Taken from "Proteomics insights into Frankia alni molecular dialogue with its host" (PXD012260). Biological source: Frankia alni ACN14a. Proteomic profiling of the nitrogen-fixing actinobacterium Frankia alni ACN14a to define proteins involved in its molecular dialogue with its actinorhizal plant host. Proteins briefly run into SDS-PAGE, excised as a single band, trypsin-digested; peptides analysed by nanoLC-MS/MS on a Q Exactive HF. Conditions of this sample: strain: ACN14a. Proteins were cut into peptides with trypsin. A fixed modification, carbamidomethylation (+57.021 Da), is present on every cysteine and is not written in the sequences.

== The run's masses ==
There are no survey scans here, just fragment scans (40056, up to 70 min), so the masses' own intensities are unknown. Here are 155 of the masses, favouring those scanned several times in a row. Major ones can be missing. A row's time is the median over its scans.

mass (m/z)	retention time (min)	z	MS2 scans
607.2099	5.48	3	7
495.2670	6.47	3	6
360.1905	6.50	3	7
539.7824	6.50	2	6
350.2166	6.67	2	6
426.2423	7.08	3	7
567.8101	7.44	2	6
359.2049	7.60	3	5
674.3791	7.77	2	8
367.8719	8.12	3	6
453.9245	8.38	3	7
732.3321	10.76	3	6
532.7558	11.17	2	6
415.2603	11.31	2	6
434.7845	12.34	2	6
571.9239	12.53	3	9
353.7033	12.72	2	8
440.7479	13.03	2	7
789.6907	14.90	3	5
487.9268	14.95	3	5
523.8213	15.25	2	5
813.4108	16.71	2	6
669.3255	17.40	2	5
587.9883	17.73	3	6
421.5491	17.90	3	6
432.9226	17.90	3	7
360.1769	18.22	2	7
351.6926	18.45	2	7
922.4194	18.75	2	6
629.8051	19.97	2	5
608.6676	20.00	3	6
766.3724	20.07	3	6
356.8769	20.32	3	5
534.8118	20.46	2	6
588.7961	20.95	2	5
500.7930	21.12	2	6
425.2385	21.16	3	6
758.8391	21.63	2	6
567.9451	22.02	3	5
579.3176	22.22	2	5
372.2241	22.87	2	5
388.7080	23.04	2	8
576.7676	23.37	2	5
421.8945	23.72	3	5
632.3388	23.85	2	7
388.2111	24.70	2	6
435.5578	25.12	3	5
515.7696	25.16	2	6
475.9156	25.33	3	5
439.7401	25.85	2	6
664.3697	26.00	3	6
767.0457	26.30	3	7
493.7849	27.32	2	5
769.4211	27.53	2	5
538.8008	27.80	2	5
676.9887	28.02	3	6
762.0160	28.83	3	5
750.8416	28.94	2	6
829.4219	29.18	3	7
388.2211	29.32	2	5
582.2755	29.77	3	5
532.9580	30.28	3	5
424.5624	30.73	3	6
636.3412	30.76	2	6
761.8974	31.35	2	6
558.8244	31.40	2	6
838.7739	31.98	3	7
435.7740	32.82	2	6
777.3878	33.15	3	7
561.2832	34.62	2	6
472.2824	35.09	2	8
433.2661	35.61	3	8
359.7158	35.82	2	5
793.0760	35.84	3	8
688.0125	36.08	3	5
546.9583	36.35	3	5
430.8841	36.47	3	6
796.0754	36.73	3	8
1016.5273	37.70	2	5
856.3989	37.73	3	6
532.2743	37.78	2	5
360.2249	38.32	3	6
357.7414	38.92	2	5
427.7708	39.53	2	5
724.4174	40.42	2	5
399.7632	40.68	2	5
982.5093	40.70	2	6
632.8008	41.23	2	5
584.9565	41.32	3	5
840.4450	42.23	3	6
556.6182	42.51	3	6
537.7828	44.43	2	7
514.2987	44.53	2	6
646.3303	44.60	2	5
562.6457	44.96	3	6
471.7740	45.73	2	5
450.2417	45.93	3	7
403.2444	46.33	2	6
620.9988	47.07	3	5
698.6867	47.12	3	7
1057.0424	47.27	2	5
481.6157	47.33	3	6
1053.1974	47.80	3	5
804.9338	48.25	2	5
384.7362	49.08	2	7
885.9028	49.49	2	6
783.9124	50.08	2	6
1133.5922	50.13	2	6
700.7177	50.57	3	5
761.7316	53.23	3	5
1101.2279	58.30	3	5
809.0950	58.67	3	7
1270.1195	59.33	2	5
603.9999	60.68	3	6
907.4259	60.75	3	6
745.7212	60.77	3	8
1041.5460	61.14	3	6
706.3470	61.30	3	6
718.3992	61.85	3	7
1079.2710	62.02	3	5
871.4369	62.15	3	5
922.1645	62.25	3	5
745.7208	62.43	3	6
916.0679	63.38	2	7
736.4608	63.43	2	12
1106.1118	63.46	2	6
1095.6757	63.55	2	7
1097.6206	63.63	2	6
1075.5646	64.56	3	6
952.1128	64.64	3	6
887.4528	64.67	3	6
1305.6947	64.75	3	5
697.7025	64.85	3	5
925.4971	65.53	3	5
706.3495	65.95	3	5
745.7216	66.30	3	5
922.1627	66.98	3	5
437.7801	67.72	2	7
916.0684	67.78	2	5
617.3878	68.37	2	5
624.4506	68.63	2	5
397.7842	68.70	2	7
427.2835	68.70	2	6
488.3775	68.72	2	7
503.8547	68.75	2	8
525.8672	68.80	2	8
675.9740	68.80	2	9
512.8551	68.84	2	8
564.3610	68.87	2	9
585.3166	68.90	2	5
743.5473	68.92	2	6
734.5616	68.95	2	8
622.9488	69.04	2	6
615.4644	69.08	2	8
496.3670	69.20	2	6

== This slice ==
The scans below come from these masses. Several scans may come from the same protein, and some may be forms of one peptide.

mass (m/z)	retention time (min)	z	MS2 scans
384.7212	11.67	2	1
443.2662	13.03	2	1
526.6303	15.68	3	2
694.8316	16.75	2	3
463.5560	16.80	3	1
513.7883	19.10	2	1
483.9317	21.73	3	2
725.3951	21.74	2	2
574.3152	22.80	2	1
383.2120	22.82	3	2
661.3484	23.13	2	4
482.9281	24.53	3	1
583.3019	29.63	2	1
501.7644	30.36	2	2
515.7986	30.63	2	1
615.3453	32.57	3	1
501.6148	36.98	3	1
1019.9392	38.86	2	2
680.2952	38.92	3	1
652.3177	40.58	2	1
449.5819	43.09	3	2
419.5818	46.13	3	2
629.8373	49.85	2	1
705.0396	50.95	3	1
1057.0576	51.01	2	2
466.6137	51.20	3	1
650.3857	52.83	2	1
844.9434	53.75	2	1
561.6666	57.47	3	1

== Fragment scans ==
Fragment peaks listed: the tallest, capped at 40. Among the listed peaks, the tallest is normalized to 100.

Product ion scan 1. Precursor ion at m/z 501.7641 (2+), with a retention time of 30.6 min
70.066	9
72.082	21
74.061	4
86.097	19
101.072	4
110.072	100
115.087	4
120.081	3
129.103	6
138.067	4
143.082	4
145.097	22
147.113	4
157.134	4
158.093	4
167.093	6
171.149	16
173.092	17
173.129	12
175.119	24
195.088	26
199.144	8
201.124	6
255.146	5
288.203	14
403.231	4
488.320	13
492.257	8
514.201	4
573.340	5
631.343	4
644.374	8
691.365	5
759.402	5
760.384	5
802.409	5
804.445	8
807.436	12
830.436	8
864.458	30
Matched peaks:
mz,ion
175.119,y1 +R
288.203,y2 +L
403.231,y3 +D
573.340,y5 +GI
644.374,y6 +A
759.402,y7 +D
830.436,y8 +A
173.092,b2 +TA
158.093,y1-NH3
74.061,a1
145.097,a2
86.097,L/I immonium
Suggested sequence: TAADAGIDLR
How sure: 99%
From: Diaminopimelate decarboxylase protein (FRAAL6420, Q0RBY7)

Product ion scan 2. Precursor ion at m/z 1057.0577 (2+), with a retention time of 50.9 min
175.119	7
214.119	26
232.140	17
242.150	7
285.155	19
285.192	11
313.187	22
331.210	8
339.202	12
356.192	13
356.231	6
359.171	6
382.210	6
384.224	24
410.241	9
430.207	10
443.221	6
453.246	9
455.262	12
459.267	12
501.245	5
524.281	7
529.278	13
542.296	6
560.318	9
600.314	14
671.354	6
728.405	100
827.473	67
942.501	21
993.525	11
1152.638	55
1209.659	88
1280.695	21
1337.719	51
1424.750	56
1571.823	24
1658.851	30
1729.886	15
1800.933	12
Matched peaks:
mz,ion
175.119,y1 +R
232.140,y2 +G
331.210,y3 +V
459.267,y5 +GA
560.318,y6 +T
728.405,y8 +PA
827.473,y9 +V
942.501,y10 +D
1152.638,y12 +PI
1209.659,y13 +G
1280.695,y14 +A
1337.719,y15 +G
1424.750,y16 +S
1571.823,y17 +F
1658.851,y18 +S
1729.886,y19 +A
1800.933,y20 +A
214.119,b3 +AAA
313.187,b4 +V
384.224,b5 +A
455.262,b6 +A
542.296,b7 +S
524.281,b7-H2O
671.354,b8-H2O
285.192,a4
356.231,a5
242.150,internal AAV
285.155,internal GAVG
339.202,internal AGPI
Suggested sequence: AAAVAASFSGAGPIDVPATGAVGR
How sure: 99%
From: 6-phosphogluconolactonase (devB, Q0RH15)

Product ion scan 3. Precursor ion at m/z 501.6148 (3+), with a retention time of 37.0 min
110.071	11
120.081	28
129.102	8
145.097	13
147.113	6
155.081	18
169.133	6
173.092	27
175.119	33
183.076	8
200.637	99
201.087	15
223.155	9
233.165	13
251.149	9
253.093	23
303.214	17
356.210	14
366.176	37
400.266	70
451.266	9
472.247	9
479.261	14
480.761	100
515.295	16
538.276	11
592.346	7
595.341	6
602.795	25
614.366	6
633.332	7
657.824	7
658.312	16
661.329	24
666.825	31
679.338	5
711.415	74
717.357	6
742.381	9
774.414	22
Matched peaks:
mz,ion
175.119,y1 +R
303.214,y2 +K
400.266,y3 +P
200.637,y3^2+
515.295,y4 +D
614.366,y5 +V
711.415,y6 +P
356.210,y6^2+
595.341,y10^2+
201.087,b2 +EA
679.338,b6
183.076,b2-H2O
661.329,b6-H2O
774.414,b7-H2O
173.092,a2
223.155,internal HI-CO
251.149,internal HI
253.093,internal DH
366.176,internal LDH
479.261,internal LLDH
110.071,H immonium
Suggested sequence: EALLDHIPVDPKR
How sure: 99%
From: 6-phosphogluconolactonase (devB, Q0RH15)

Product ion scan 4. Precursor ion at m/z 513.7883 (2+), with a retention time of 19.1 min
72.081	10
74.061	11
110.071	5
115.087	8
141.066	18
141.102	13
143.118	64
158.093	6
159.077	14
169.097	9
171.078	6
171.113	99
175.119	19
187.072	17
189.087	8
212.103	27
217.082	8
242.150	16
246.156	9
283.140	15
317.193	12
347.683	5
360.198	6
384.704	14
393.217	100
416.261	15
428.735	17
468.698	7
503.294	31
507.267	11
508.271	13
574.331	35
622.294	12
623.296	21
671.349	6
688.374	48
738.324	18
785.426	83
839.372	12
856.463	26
Matched peaks:
mz,ion
175.119,y1 +R
246.156,y2 +A
317.193,y3 +A
416.261,y4 +V
503.294,y5 +S
574.331,y6 +A
688.374,y7 +N
785.426,y8 +P
393.217,y8^2+
856.463,y9 +A
428.735,y9^2+
171.113,b2 +AV
242.150,b3 +A
158.093,y1-NH3
671.349,y7-NH3
384.704,y8-NH3^2+
143.118,a2
141.066,internal AS-H2O
141.102,internal AP-CO
159.077,internal AS
169.097,internal AP
212.103,internal PN
283.140,internal APN
72.081,V immonium
Suggested sequence: AVAPNASVAAR
How sure: 99%
From: Methyltransferase (FRAAL0881, Q0RSB6)

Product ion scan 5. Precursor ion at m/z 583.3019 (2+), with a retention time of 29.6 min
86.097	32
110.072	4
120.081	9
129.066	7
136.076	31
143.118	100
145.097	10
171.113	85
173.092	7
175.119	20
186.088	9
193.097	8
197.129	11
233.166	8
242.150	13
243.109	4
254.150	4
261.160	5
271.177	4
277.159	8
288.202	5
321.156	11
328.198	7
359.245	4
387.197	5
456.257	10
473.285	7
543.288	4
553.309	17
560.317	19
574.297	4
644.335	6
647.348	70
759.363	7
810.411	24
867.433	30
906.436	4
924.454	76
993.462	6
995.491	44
Matched peaks:
mz,ion
175.119,y1 +R
288.202,y2 +L
473.285,y4 +NA
560.317,y5 +S
647.348,y6 +S
810.411,y7 +Y
867.433,y8 +G
924.454,y9 +G
995.491,y10 +A
171.113,b2 +GL
242.150,b3 +A
271.177,y2-NH3
456.257,y4-NH3
543.288,y5-NH3
906.436,y9-H2O
143.118,a2
574.297,prec-H2O^2+
129.066,internal AG
186.088,internal NA
86.097,L/I immonium
136.076,Y immonium
Suggested sequence: GLAGGYSSNALR
How sure: 99%
From: ATP synthase gamma chain (atpG, Q0RDB3)

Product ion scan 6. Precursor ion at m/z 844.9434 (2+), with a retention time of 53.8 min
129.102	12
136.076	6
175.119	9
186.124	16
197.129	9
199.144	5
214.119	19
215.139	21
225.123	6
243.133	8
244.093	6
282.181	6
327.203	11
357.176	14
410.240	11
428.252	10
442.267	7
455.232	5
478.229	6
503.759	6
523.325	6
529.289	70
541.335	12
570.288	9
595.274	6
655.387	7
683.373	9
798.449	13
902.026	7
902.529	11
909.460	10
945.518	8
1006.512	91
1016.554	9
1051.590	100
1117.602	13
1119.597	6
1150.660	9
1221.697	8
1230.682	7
Matched peaks:
mz,ion
175.119,y1 +R
529.289,y4 +PAW
909.460,y8
455.232,y8^2+
1006.512,y9 +P
503.759,y9^2+
1119.597,y10 +L
214.119,b2 +NV
327.203,b3 +L
570.288,b5 +DQ
683.373,b6 +L
186.124,a2
244.093,internal DQ
357.176,internal LDQ
478.229,internal PPPAD
Suggested sequence: NVLDQLPPPADPAWR
How sure: 99%
From: 3'-5' exoribonuclease (FRAAL5085, Q0RFL7)

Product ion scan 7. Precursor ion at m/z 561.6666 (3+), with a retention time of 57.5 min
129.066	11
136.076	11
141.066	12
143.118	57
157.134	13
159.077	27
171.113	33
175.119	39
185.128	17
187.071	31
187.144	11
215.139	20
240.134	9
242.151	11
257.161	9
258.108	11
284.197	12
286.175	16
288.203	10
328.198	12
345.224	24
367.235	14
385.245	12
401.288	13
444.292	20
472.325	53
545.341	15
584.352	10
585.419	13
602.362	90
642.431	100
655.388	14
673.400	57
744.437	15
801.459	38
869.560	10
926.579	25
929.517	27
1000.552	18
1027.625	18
Matched peaks:
mz,ion
175.119,y1 +R
288.203,y2 +L
401.288,y3 +L
472.325,y4 +A
642.431,y6 +GI
869.560,y9 +GGI
926.579,y10 +G
1027.625,y11 +T
187.071,b2 +GE
258.108,b3 +A
159.077,a2
242.151,internal GIA
286.175,internal SVV
Suggested sequence: GEASVVLTGGGIGIALLR
How sure: 99%
From: 6-phosphogluconolactonase (devB, Q0RH15)
Probable co-eluting peptide: GLLTLALAGAGAAGTVAVR [z=3] - b2 171.113, b3 284.197, y3 345.224, b4 385.245, y4 444.292, y5 545.341, y6 602.362, y7 673.400, y8 744.437, y9 801.459, y11 929.517, y12 1000.552

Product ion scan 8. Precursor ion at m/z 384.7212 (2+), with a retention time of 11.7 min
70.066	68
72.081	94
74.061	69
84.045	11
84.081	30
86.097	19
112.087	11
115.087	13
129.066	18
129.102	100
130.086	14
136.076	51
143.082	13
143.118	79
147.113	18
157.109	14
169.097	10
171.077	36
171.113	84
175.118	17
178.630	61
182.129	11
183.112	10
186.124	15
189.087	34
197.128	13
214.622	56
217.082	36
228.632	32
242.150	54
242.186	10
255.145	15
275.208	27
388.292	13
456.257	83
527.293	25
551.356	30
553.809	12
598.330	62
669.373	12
Matched peaks:
mz,ion
175.118,y1 +R
456.257,y4 +PSP
228.632,y4^2+
527.293,y5 +A
598.330,y6 +A
669.373,y7 +A
171.113,b2 +VA
242.150,b3 +A
157.109,y1-H2O
255.145,y2-NH3
143.118,a2
115.087,internal AA-CO
143.082,internal AA
169.097,internal AP
70.066,P immonium
72.081,V immonium
112.087,R-NH3 immonium
Suggested sequence: VAAAPSPR
How sure: 99%
From: 3'-5' exoribonuclease (FRAAL5085, Q0RFL7)

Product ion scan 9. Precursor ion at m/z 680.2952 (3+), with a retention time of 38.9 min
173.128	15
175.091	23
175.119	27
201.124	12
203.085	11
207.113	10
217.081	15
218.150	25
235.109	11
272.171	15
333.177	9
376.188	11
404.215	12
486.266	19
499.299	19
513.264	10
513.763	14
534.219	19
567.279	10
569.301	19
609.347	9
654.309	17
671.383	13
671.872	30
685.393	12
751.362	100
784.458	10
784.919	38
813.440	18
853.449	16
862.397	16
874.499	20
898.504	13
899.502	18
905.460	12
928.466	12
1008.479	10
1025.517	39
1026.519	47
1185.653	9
Matched peaks:
mz,ion
218.150,y2 +AK
333.177,y3 +D
404.215,y4 +A
567.279,y5 +Y
654.309,y6 +S
751.362,y7 +P
376.188,y7^2+
203.085,b2 +AM
201.124,y2-NH3
862.397,y8-NH3
175.091,a2
534.219,internal PSYAD
Suggested sequence: AMSGEYTGFSEQPSYADAK
How sure: 90%
From: ATP synthase gamma chain (atpG, Q0RDB3)
Probable co-eluting peptide: KVVETQVNLPDGFTVHPR [z=3] - y1 175.119, y2 272.171, y5 609.347, b6 685.393, b7 784.458, y7 813.440, b8 898.504, y8 928.466, y9 1025.517

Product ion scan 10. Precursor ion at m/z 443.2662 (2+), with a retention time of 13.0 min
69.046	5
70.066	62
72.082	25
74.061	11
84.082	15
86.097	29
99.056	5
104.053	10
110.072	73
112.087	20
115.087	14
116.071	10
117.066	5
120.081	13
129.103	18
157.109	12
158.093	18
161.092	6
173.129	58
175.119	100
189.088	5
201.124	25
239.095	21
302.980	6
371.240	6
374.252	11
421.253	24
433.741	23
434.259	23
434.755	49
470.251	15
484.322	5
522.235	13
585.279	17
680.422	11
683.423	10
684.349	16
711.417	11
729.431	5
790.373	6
Matched peaks:
mz,ion
175.119,y1 +R
371.240,y3 +PV
484.322,y4 +L
189.088,b2 +TS
711.417,b7
157.109,y1-H2O
158.093,y1-NH3
680.422,y6-NH3
74.061,a1
161.092,a2
683.423,a7
434.259,prec-H2O^2+
434.755,prec-NH3^2+
70.066,P immonium
72.082,V immonium
86.097,L/I immonium
112.087,R-NH3 immonium
Suggested sequence: TSGRLPVR
How sure: 30%
Other possibilities: RLGEAIAR (confidence 25%); RLEAVAAR (confidence 15%)

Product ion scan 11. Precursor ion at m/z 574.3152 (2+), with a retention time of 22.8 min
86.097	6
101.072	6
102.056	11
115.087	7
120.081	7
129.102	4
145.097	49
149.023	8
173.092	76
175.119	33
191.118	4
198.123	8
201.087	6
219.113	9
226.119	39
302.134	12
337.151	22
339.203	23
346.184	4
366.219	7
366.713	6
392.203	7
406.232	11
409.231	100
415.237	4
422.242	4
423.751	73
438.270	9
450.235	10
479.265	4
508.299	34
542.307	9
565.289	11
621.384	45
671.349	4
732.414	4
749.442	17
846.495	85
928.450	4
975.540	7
Matched peaks:
mz,ion
175.119,y1 +R
409.231,y3 +PH
508.299,y4 +V
621.384,y5 +L
749.442,y6 +Q
846.495,y7 +P
423.751,y7^2+
975.540,y8 +E
173.092,b2 +TA
302.134,b3 +E
392.203,y3-NH3
732.414,y6-NH3
366.713,y6-NH3^2+
415.237,y7-NH3^2+
479.265,y8-H2O^2+
145.097,a2
198.123,internal PQ-CO
201.087,internal AE
226.119,internal PQ
339.203,internal PQL
438.270,internal PQLV
86.097,L/I immonium
101.072,Q immonium
102.056,E immonium
Suggested sequence: TAEPQLVPHR
How sure: 99%
From: 6-phosphogluconolactonase (devB, Q0RH15)

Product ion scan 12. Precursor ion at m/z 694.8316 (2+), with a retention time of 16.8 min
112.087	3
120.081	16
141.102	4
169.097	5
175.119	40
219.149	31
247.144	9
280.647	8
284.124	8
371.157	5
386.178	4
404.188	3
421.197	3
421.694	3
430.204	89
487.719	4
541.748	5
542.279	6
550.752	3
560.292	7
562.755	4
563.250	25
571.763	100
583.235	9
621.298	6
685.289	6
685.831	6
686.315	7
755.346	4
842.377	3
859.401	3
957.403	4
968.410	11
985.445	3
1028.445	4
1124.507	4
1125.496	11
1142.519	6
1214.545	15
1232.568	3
Matched peaks:
mz,ion
175.119,y1 +R
404.188,y3 +ND
560.292,y4 +R
859.401,y7 +SPD
430.204,y7^2+
487.719,y8^2+ +D
1142.519,y10 +PA
571.763,y10^2+
621.298,y11^2+ +V
247.144,b2 +FV
1214.545,b11
386.178,y3-H2O
542.279,y4-H2O
755.346,y6-NH3
842.377,y7-NH3
421.197,y7-H2O^2+
421.694,y7-NH3^2+
957.403,y8-NH3
1028.445,y9-NH3
1124.507,y10-H2O
1125.496,y10-NH3
562.755,y10-H2O^2+
563.250,y10-NH3^2+
541.748,b10-NH3^2+
219.149,a2
685.831,prec-H2O^2+
686.315,prec-NH3^2+
141.102,internal PA-CO
169.097,internal PA
284.124,internal PAD
371.157,internal PADS
583.235,internal PADSPD
112.087,R-NH3 immonium
120.081,F immonium
Suggested sequence: FVPADSPDRNDR
How sure: 99%
From: 6-phosphogluconolactonase (devB, Q0RH15)

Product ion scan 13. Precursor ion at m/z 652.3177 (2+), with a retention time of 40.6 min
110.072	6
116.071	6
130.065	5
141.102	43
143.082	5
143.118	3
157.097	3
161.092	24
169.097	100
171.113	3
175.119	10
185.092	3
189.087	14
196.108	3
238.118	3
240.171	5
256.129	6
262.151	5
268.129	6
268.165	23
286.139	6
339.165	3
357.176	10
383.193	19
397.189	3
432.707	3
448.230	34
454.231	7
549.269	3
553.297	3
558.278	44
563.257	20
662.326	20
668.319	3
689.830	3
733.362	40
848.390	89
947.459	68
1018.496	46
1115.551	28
Matched peaks:
mz,ion
175.119,y1 +R
262.151,y2 +S
448.230,y3 +W
563.257,y4 +D
662.326,y5 +V
733.362,y6 +A
848.390,y7 +D
947.459,y8 +V
1018.496,y9 +A
1115.551,y10 +P
558.278,y10^2+
189.087,b2 +TS
286.139,b3 +P
357.176,b4 +A
549.269,y10-H2O^2+
268.129,b3-H2O
339.165,b4-H2O
161.092,a2
141.102,internal PA-CO
143.118,internal AV-CO
157.097,internal SP-CO
169.097,internal PA
171.113,internal AV
185.092,internal SP
238.118,internal SPA-H2O
256.129,internal SPA
268.165,internal PAV
383.193,internal PAVD
454.231,internal PAVDA
553.297,internal PAVDAV
Suggested sequence: TSPAVDAVDWSR
How sure: 99%
From: 6-phosphogluconolactonase (devB, Q0RH15)

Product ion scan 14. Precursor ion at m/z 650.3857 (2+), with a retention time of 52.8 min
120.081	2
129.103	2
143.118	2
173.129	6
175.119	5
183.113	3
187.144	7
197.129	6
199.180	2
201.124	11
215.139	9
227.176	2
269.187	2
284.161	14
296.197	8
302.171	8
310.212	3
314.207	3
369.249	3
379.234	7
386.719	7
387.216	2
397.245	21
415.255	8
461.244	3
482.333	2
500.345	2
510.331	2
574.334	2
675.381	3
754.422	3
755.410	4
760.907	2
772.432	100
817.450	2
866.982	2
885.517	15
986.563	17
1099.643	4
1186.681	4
Matched peaks:
mz,ion
175.119,y1 +R
461.244,y4 +QSA
574.334,y5 +I
675.381,y6 +T
772.432,y7 +P
386.719,y7^2+
885.517,y8 +L
986.563,y9 +T
1099.643,y10 +L
1186.681,y11 +S
201.124,b2 +IS
314.207,b3 +L
415.255,b4 +T
754.422,y7-H2O
755.410,y7-NH3
183.113,b2-H2O
296.197,b3-H2O
397.245,b4-H2O
510.331,b5-H2O
173.129,a2
187.144,internal LT-CO
197.129,internal LT-H2O
215.139,internal LT
284.161,internal SLT-H2O
302.171,internal SLT
Suggested sequence: ISLTLPTIQSAR
How sure: 99%
From: 6-phosphogluconolactonase (devB, Q0RH15)

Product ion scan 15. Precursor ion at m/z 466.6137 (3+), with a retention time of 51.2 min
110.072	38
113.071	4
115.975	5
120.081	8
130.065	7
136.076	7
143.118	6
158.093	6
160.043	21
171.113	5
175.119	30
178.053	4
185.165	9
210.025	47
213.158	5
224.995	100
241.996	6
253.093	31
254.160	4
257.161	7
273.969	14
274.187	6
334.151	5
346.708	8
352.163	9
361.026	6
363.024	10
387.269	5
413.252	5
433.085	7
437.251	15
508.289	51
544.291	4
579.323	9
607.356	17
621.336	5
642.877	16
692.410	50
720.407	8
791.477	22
Matched peaks:
mz,ion
175.119,y1 +R
274.187,y2 +V
437.251,y3 +Y
508.289,y4 +A
607.356,y5 +V
642.877,y11^2+
692.410,b6
346.708,b6^2+
791.477,b7 +V
158.093,y1-NH3
257.161,y2-NH3
579.323,internal PRPLD
136.076,Y immonium
Suggested sequence: LPRPLDVVAYVR
How sure: 99%
From: Octanoyltransferase (lipB, Q0RFE9)

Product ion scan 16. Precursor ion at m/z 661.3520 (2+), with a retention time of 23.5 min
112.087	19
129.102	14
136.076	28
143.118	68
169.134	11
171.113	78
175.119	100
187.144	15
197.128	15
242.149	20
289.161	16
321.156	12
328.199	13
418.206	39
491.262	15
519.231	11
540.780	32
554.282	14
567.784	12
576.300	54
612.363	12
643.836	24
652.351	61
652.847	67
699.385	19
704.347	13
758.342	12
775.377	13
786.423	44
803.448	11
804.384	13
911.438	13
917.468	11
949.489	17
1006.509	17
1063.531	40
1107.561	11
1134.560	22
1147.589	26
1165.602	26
Against scan 5, the neutral mass is about 156.10 Da heavier. The peaks in common include scan 5's b2, b3 and y1. Shifted by that mass: that scan's y6 to 803.448 (y7 here).
Matched peaks:
mz,ion
175.119,y1 +R
803.448,y7
540.780,y10^2+ +GGY
576.300,y11^2+ +A
171.113,b2 +GL
242.149,b3 +A
1147.589,b12
612.363,y5-NH3
699.385,y6-NH3
786.423,y7-NH3
949.489,y8-NH3
1006.509,y9-NH3
1063.531,y10-NH3
1134.560,y11-NH3
567.784,y11-NH3^2+
143.118,a2
652.351,prec-H2O^2+
112.087,R-NH3 immonium
136.076,Y immonium
652.847,prec-H2O^2+ isotope
Suggested sequence: GLAGGYSSNALRR
How sure: 90%
From: ATP synthase gamma chain (atpG, Q0RDB3)

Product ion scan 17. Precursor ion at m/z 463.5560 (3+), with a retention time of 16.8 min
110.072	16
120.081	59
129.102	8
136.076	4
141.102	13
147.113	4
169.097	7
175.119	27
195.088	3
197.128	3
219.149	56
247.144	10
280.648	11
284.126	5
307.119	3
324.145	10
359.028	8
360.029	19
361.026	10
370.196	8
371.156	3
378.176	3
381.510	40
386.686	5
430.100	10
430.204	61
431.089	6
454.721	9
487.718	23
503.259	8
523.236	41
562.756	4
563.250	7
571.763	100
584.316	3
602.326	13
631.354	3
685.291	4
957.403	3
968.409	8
Same neutral mass as scan 12, in a different charge state and at about the same time. Recurring here: that scan's b2, y1, y7^2+, y8^2+ and y10^2+.
Matched peaks:
mz,ion
175.119,y1 +R
280.648,y4^2+ +RND
386.686,y6^2+ +PD
430.204,y7^2+ +S
487.718,y8^2+ +D
523.236,y9^2+ +A
571.763,y10^2+ +P
381.510,y10^3+
247.144,b2 +FV
378.176,y6-NH3^2+
957.403,y8-NH3
562.756,y10-H2O^2+
563.250,y10-NH3^2+
219.149,a2
141.102,internal PA-CO
169.097,internal PA
197.128,internal VP
284.126,internal PAD
371.156,internal PADS
120.081,F immonium
Suggested sequence: FVPADSPDRNDR
How sure: 99%
From: 6-phosphogluconolactonase (devB, Q0RH15)

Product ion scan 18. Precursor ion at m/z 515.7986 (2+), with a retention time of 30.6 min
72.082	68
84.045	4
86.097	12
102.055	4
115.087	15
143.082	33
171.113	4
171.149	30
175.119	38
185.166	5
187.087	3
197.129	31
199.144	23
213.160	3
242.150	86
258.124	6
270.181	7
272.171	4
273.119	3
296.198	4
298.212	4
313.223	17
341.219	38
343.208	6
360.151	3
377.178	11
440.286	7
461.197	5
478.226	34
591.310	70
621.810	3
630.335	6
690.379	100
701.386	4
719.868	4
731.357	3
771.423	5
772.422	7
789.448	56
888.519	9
Matched peaks:
mz,ion
175.119,y1 +R
377.178,y3 +SD
478.226,y4 +T
591.310,y5 +I
690.379,y6 +V
789.448,y7 +V
888.519,y8 +V
143.082,b2 +AA
242.150,b3 +V
341.219,b4 +V
440.286,b5 +V
273.119,y2-NH3
360.151,y3-NH3
461.197,y4-NH3
772.422,y7-NH3
115.087,a2
313.223,a4
171.113,internal AV
171.149,internal VV-CO
185.166,internal VI-CO
199.144,internal VV
213.160,internal VI
270.181,internal AVV
298.212,internal VVV
72.082,V immonium
86.097,L/I immonium
Suggested sequence: AAVVVITSDR
How sure: 99%
From: ATP synthase gamma chain (atpG, Q0RDB3)

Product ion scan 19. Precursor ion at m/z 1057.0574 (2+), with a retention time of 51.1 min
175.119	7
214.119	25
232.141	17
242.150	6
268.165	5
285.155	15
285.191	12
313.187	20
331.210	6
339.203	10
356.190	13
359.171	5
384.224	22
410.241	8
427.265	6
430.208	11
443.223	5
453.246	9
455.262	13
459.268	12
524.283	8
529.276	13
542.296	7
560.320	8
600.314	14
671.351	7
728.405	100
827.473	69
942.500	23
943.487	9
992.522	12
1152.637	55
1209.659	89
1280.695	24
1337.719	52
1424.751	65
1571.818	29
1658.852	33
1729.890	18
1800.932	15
Same precursor as scan 2 and at about the same time. Shared peaks include scan 2's y13, y14, y15, y16, y17, y18, y19 and y20.
Matched peaks:
mz,ion
175.119,y1 +R
232.141,y2 +G
331.210,y3 +V
459.268,y5 +GA
560.320,y6 +T
728.405,y8 +PA
827.473,y9 +V
942.500,y10 +D
1152.637,y12 +PI
1209.659,y13 +G
1280.695,y14 +A
1337.719,y15 +G
1424.751,y16 +S
1571.818,y17 +F
1658.852,y18 +S
1729.890,y19 +A
1800.932,y20 +A
214.119,b3 +AAA
313.187,b4 +V
384.224,b5 +A
455.262,b6 +A
542.296,b7 +S
524.283,b7-H2O
671.351,b8-H2O
285.191,a4
427.265,a6
242.150,internal AAV
268.165,internal GPI
285.155,internal GAVG
339.203,internal AGPI
Suggested sequence: AAAVAASFSGAGPIDVPATGAVGR
How sure: 99%
From: 6-phosphogluconolactonase (devB, Q0RH15)

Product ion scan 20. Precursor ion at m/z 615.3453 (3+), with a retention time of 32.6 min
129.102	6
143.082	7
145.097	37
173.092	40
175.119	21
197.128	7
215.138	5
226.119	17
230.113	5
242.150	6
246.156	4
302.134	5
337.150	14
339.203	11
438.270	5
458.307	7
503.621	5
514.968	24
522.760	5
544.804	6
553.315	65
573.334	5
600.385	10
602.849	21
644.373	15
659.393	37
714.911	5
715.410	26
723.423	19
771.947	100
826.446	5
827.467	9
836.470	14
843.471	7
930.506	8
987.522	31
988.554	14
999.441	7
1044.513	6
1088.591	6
Compared with scan 11, the neutral mass is about 696.40 Da heavier. Recurring here: scan 11's b2, b3 and y1. Moved by the same mass, divided by the ion's charge: scan 11's y7^2+ to 771.947 (y14^2+ here).
Matched peaks:
mz,ion
175.119,y1 +R
246.156,y2 +A
600.385,y6
715.410,y7 +D
553.315,y10^2+ +PHR
602.849,y11^2+ +V
659.393,y12^2+ +L
723.423,y13^2+ +Q
771.947,y14^2+ +P
514.968,y14^3+
836.470,y15^2+ +E
173.092,b2 +TA
302.134,b3 +E
1088.591,y10-NH3
544.804,y10-NH3^2+
714.911,y13-NH3^2+
827.467,y15-H2O^2+
826.446,b16-H2O^2+
145.097,a2
197.128,internal VP
226.119,internal PQ
339.203,internal PQL
438.270,internal PQLV
Suggested sequence: TAEPQLVPHRDAGLLAR
How sure: 99%
From: 6-phosphogluconolactonase (devB, Q0RH15)
Probable co-eluting peptide: AAVGSQAADLVAR [z=2] - b2 143.082, b3 242.150, y4 458.307, y5 573.334, y6 644.373, y8 843.471, y9 930.506, y10 987.522

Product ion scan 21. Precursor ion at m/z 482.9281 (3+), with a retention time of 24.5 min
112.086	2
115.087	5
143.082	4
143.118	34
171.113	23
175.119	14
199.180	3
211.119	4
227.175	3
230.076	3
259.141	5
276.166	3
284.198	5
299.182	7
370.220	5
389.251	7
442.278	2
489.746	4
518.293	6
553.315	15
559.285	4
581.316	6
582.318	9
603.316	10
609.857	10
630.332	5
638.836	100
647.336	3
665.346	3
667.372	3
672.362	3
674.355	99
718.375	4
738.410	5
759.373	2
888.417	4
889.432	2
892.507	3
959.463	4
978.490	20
Matched peaks:
mz,ion
175.119,y1 +R
276.166,y2 +T
389.251,y3 +I
518.293,y4 +E
647.336,y5 +E
718.375,y6 +A
978.490,y8 +PY
489.746,y8^2+
603.316,y10^2+ +AR
638.836,y11^2+ +A
674.355,y12^2+ +A
171.113,b2 +VA
259.141,y2-NH3
559.285,y9-NH3^2+
665.346,y12-H2O^2+
143.118,a2
115.087,internal AA-CO
143.082,internal AA
299.182,internal AAR
370.220,internal AAAR
112.086,R-NH3 immonium
Suggested sequence: VAAARPYAEEITR
How sure: 99%
From: ATP synthase gamma chain (atpG, Q0RDB3)

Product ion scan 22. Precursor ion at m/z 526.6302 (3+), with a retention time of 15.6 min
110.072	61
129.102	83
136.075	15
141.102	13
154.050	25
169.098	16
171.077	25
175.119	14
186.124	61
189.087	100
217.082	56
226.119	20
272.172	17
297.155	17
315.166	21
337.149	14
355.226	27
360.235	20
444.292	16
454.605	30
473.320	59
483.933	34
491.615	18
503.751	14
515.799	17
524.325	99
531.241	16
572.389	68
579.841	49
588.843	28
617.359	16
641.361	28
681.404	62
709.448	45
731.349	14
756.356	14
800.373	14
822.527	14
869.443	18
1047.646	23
Matched peaks:
mz,ion
360.235,y3 +GRK
473.320,y4 +I
572.389,y5 +V
709.448,y6 +H
355.226,y6^2+
822.527,y7 +L
1047.646,y9 +PQ
524.325,y9^2+
588.843,y10^2+ +E
681.404,y12^2+ +GK
454.605,y12^3+
217.082,b2 +SE
531.241,b5 +GKE
756.356,b7 +PQ
869.443,b8 +L
503.751,b9^2+ +H
129.102,y1-H2O
579.841,y10-H2O^2+
189.087,a2
186.124,internal GK
226.119,internal PQ
297.155,internal EGK-H2O
315.166,internal EGK
110.072,H immonium
Suggested sequence: SEGKEPQLHVIGRK
How sure: 99%
From: ATP synthase gamma chain (atpG, Q0RDB3)

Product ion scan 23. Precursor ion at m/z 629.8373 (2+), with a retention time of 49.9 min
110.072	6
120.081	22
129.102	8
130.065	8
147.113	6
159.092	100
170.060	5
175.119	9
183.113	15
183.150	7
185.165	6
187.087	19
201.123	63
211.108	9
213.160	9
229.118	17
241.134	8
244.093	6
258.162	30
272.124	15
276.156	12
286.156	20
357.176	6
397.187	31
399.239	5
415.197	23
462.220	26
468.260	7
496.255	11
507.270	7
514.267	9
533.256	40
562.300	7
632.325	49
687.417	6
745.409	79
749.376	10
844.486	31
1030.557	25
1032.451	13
Matched peaks:
mz,ion
147.113,y1 +K
276.156,y2 +E
462.220,y4 +GE
533.256,y5 +A
632.325,y6 +V
745.409,y7 +I
1030.557,y9 +WV
229.118,b2 +EV
415.197,b3 +W
514.267,b4 +V
129.102,y1-H2O
507.270,y9-NH3^2+
211.108,b2-H2O
397.187,b3-H2O
496.255,b4-H2O
201.123,a2
185.165,internal VI-CO
213.160,internal VI
258.162,internal VW-CO
286.156,internal VW
357.176,internal VAGE
399.239,internal WVI
159.092,W immonium
Suggested sequence: EVWVIVAGEEK
How sure: 99%
From: 6-phosphogluconolactonase (devB, Q0RH15)

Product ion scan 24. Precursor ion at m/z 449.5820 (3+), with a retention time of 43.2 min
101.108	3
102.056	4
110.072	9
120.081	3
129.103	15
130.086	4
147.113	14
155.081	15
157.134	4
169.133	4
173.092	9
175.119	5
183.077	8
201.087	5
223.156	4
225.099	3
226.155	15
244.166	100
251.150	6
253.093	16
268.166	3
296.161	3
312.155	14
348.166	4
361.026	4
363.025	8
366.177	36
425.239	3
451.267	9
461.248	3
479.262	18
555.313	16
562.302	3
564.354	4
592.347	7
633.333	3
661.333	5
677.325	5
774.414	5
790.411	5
Compared with scan 3, this peptide measures about 156.10 Da lighter. Shared peaks include scan 3's b2. Shifted by that mass: scan 3's y2 to 147.113 (y1 here), y3 to 244.166 (y2 here), y6 to 555.313 (y5 here).
Matched peaks:
mz,ion
147.113,y1 +K
244.166,y2 +P
555.313,y5 +PVD
201.087,b2 +EA
129.103,y1-H2O
130.086,y1-NH3
226.155,y2-H2O
183.077,b2-H2O
296.161,b3-H2O
661.333,b6-H2O
774.414,b7-H2O
102.056,a1
173.092,a2
223.156,internal HI-CO
225.099,internal DH-CO
251.150,internal HI
253.093,internal DH
312.155,internal PVD
366.177,internal LDH
425.239,internal IPVD
479.262,internal LLDH
101.108,K immonium
110.072,H immonium
Suggested sequence: EALLDHIPVDPK
How sure: 90%
From: 6-phosphogluconolactonase (devB, Q0RH15)

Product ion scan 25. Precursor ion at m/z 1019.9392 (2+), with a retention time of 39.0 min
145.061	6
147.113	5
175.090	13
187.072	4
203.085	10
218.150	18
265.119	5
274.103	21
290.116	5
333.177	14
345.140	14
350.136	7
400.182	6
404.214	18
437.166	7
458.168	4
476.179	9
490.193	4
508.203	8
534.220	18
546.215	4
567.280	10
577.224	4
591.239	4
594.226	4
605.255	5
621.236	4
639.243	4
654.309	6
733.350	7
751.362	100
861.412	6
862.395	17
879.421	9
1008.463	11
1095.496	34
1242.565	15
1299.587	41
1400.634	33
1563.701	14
The same neutral mass as scan 9, at another charge and at about the same time. Shared peaks include scan 9's b2, y2, y3, y4, y5, y6 and y7.
Matched peaks:
mz,ion
147.113,y1 +K
218.150,y2 +A
333.177,y3 +D
404.214,y4 +A
567.280,y5 +Y
654.309,y6 +S
751.362,y7 +P
879.421,y8 +Q
1008.463,y9 +E
1095.496,y10 +S
1242.565,y11 +F
1299.587,y12 +G
1400.634,y13 +T
1563.701,y14 +Y
203.085,b2 +AM
290.116,b3 +S
476.179,b5 +GE
639.243,b6 +Y
733.350,y7-H2O
861.412,y8-H2O
862.395,y8-NH3
458.168,b5-H2O
621.236,b6-H2O
175.090,a2
145.061,internal SG
187.072,internal GE
265.119,internal YT
274.103,internal SGE
345.140,internal SEQ
350.136,internal GEY
437.166,internal SGEY
534.220,internal PSYAD
605.255,internal PSYADA
Suggested sequence: AMSGEYTGFSEQPSYADAK
How sure: 99%
From: ATP synthase gamma chain (atpG, Q0RDB3)

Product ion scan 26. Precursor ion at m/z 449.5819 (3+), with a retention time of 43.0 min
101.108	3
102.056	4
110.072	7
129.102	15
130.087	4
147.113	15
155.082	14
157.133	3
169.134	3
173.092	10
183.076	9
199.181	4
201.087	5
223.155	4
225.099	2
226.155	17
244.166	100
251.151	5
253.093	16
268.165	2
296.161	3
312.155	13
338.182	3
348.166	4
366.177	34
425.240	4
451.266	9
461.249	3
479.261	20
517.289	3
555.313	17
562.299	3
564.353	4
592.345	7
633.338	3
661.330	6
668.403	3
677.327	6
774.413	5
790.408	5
Same precursor as scan 24 and at about the same time. The peaks in common include scan 24's b2, y1, y2 and y5.
Matched peaks:
mz,ion
147.113,y1 +K
244.166,y2 +P
555.313,y5 +PVD
668.403,y6 +I
517.289,y9^2+ +LDH
201.087,b2 +EA
129.102,y1-H2O
130.087,y1-NH3
226.155,y2-H2O
183.076,b2-H2O
296.161,b3-H2O
661.330,b6-H2O
774.413,b7-H2O
102.056,a1
173.092,a2
223.155,internal HI-CO
225.099,internal DH-CO
251.151,internal HI
253.093,internal DH
312.155,internal PVD
366.177,internal LDH
425.240,internal IPVD
479.261,internal LLDH
101.108,K immonium
110.072,H immonium
Suggested sequence: EALLDHIPVDPK
How sure: 99%
From: 6-phosphogluconolactonase (devB, Q0RH15)

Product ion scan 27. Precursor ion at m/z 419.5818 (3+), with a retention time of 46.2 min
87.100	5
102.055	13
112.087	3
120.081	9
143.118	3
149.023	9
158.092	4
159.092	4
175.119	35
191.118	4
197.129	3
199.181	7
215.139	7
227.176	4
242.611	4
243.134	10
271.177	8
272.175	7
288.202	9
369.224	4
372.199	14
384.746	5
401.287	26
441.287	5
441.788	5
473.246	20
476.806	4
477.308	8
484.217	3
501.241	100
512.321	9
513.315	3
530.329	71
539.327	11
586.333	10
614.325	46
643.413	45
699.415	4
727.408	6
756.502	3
Matched peaks:
mz,ion
175.119,y1 +R
288.202,y2 +L
401.287,y3 +L
530.329,y4 +E
643.413,y5 +I
756.502,y6 +L
372.199,b3 +RTN
501.241,b4 +E
614.325,b5 +L
727.408,b6 +I
158.092,y1-NH3
271.177,y2-NH3
512.321,y4-H2O
484.217,b4-NH3
242.611,b4-NH3^2+
473.246,a4
586.333,a5
699.415,a6
199.181,internal LI-CO
215.139,internal EL-CO
227.176,internal LI
243.134,internal EL
102.055,E immonium
112.087,R-NH3 immonium
Suggested sequence: RTNELIELLR
How sure: 99%
From: ATP synthase gamma chain (atpG, Q0RDB3)

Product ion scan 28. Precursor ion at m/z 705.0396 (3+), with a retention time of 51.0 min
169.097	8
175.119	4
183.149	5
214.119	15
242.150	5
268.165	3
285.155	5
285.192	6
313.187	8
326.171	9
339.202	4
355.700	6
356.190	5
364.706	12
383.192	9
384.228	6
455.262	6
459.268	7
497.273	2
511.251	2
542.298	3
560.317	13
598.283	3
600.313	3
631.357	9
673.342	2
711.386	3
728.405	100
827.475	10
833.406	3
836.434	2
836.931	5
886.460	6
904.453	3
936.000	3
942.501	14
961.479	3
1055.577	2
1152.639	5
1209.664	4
The same neutral mass as scan 19, at another charge and at about the same time. The peaks in common include scan 19's y1, y5, y6, y8, y9, y10, y12 and y13.
Matched peaks:
mz,ion
175.119,y1 +R
459.268,y5
560.317,y6 +T
631.357,y7 +A
728.405,y8 +P
364.706,y8^2+
827.475,y9 +V
942.501,y10 +D
1055.577,y11 +I
1152.639,y12 +P
1209.664,y13 +G
214.119,b3 +AAA
313.187,b4 +V
384.228,b5 +A
455.262,b6 +A
542.298,b7 +S
904.453,b11
961.479,b12 +G
711.386,y8-NH3
355.700,y8-H2O^2+
356.190,y8-NH3^2+
285.192,a4
169.097,internal PA
242.150,internal AAV
268.165,internal GPI
285.155,internal GAVG
326.171,internal PID
339.202,internal AGPI
383.192,internal GPID
497.273,internal PATGAV
Suggested sequence: AAAVAASFSGAGPIDVPATGAVGR
How sure: 99%
From: 6-phosphogluconolactonase (devB, Q0RH15)

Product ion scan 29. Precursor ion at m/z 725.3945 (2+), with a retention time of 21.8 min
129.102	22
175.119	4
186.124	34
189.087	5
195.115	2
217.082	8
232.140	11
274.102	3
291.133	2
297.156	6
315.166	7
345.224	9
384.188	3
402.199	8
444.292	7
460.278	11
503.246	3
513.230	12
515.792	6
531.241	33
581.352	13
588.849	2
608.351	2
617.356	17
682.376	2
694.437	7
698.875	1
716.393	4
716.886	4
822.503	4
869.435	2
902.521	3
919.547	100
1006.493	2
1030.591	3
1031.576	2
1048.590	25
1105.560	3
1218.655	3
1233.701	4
Compared with scan 22, the neutral mass is about 128.09 Da lighter. Shared peaks include that scan's b2, b5 and b8. Shifted by that mass: scan 22's y3 to 232.140 (y2 here), y4 to 345.224 (y3 here), y5 to 444.292 (y4 here), y6 to 581.352 (y5 here), y7 to 694.437 (y6 here).
Matched peaks:
mz,ion
175.119,y1 +R
232.140,y2 +G
345.224,y3 +I
444.292,y4 +V
581.352,y5 +H
694.437,y6 +L
822.503,y7 +Q
919.547,y8 +P
460.278,y8^2+
1048.590,y9 +E
588.849,y10^2+ +K
1233.701,y11 +G
617.356,y11^2+
217.082,b2 +SE
274.102,b3 +G
402.199,b4 +K
531.241,b5 +E
869.435,b8 +PQL
1006.493,b9 +H
1105.560,b10 +V
1218.655,b11 +I
902.521,y8-NH3
515.792,y9-H2O^2+
608.351,y11-H2O^2+
384.188,b4-H2O
513.230,b5-H2O
189.087,a2
503.246,a5
716.393,prec-H2O^2+
716.886,prec-NH3^2+
186.124,internal GK
297.156,internal EGK-H2O
315.166,internal EGK
Suggested sequence: SEGKEPQLHVIGR
How sure: 99%
From: ATP synthase gamma chain (atpG, Q0RDB3)

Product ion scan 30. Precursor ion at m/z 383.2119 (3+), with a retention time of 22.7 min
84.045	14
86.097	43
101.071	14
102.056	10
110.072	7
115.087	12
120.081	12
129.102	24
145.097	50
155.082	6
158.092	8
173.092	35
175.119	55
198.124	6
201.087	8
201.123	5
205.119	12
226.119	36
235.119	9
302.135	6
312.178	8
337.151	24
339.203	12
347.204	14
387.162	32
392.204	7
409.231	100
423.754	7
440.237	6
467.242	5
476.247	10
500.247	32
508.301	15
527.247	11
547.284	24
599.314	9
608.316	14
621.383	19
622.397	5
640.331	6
Same neutral mass as scan 11, in a different charge state and at about the same time. Recurring here: that scan's b2, b3, y1, y3, y4, y5 and y7^2+.
Matched peaks:
mz,ion
175.119,y1 +R
312.178,y2 +H
409.231,y3 +P
205.119,y3^2+
508.301,y4 +V
621.383,y5 +L
423.754,y7^2+ +PQ
173.092,b2 +TA
302.135,b3 +E
527.247,b5 +PQ
640.331,b6 +L
158.092,y1-NH3
392.204,y3-NH3
155.082,b2-H2O
145.097,a2
198.124,internal PQ-CO
201.087,internal AE
226.119,internal PQ
235.119,internal PH
339.203,internal PQL
84.045,E-H2O immonium
86.097,L/I immonium
101.071,Q immonium
102.056,E immonium
110.072,H immonium
Suggested sequence: TAEPQLVPHR
How sure: 99%
From: 6-phosphogluconolactonase (devB, Q0RH15)
Probable co-eluting peptide: RDDLVAEATR [z=3] - y3 347.204, b3 387.162, y4 476.247, b4 500.247, y5 547.284, b5 599.314

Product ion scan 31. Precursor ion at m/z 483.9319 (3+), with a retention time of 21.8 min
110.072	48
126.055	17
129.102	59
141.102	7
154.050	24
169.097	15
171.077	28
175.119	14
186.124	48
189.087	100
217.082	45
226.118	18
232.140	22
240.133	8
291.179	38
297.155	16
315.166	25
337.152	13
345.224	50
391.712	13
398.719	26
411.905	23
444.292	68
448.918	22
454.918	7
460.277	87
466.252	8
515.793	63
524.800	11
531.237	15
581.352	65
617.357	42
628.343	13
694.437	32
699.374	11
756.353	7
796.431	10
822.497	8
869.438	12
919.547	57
Same neutral mass as scan 29, at another charge and at about the same time. Shared peaks include scan 29's y3, y4, y5, y6, y7, y8, y8^2+ and y11^2+.
Matched peaks:
mz,ion
175.119,y1 +R
232.140,y2 +G
345.224,y3 +I
444.292,y4 +V
581.352,y5 +H
291.179,y5^2+
694.437,y6 +L
822.497,y7 +Q
919.547,y8 +P
460.277,y8^2+
524.800,y9^2+ +E
617.357,y11^2+ +GK
411.905,y11^3+
454.918,y12^3+ +E
217.082,b2 +SE
531.237,b5 +GKE
756.353,b7 +PQ
869.438,b8 +L
515.793,y9-H2O^2+
189.087,a2
186.124,internal GK
226.118,internal PQ
297.155,internal EGK-H2O
315.166,internal EGK
110.072,H immonium
Suggested sequence: SEGKEPQLHVIGR
How sure: 99%
From: ATP synthase gamma chain (atpG, Q0RDB3)

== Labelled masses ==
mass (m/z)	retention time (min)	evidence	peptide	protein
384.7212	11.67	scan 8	VAAAPSPR	3'-5' exoribonuclease (Q0RFL7)
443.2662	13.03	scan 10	TSGRLPVR (only a guess)	-
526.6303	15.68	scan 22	SEGKEPQLHVIGRK	atpG
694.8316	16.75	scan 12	FVPADSPDRNDR	devB
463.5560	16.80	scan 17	FVPADSPDRNDR	devB
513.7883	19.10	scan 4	AVAPNASVAAR	Methyltransferase (Q0RSB6)
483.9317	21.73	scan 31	SEGKEPQLHVIGR	atpG
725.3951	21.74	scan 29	SEGKEPQLHVIGR	atpG
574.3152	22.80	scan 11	TAEPQLVPHR	devB
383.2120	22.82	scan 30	TAEPQLVPHR	devB
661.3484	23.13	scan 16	GLAGGYSSNALRR	atpG
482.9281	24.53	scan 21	VAAARPYAEEITR	atpG
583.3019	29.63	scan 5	GLAGGYSSNALR	atpG
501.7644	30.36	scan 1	TAADAGIDLR	Diaminopimelate decarboxylase protein (Q0RBY7)
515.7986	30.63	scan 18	AAVVVITSDR	atpG
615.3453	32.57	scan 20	TAEPQLVPHRDAGLLAR	devB
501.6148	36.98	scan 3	EALLDHIPVDPKR	devB
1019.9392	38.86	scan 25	AMSGEYTGFSEQPSYADAK	atpG
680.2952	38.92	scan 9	AMSGEYTGFSEQPSYADAK	atpG
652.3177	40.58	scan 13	TSPAVDAVDWSR	devB
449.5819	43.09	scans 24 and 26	EALLDHIPVDPK	devB
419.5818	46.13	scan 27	RTNELIELLR	atpG
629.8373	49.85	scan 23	EVWVIVAGEEK	devB
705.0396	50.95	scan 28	AAAVAASFSGAGPIDVPATGAVGR	devB
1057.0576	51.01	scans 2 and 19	AAAVAASFSGAGPIDVPATGAVGR	devB
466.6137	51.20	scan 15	LPRPLDVVAYVR	lipB
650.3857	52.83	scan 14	ISLTLPTIQSAR	devB
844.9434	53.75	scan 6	NVLDQLPPPADPAWR	3'-5' exoribonuclease (Q0RFL7)
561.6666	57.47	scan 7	GEASVVLTGGGIGIALLR	devB

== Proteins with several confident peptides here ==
- Scans 2, 3, 7, 11, 12, 13, 14, 17, 19, 20, 23, 24, 26, 28 and 30: 10 peptides of 6-phosphogluconolactonase (devB, Q0RH15). These scans cover residues 2-18, 36-53, 57-68, 78-89, 93-105 and 200-246 of its 266 residues.
- Scans 5, 9, 16, 18, 21, 22, 25, 27, 29 and 31: 8 peptides of ATP synthase gamma chain (atpG, Q0RDB3). These scans cover residues 16-28, 53-98 and 109-127 of its 274 residues.
- Scans 6 and 8: 2 peptides of 3'-5' exoribonuclease (FRAAL5085, Q0RFL7). These scans cover residues 57-71 and 168-175 of its 176 residues.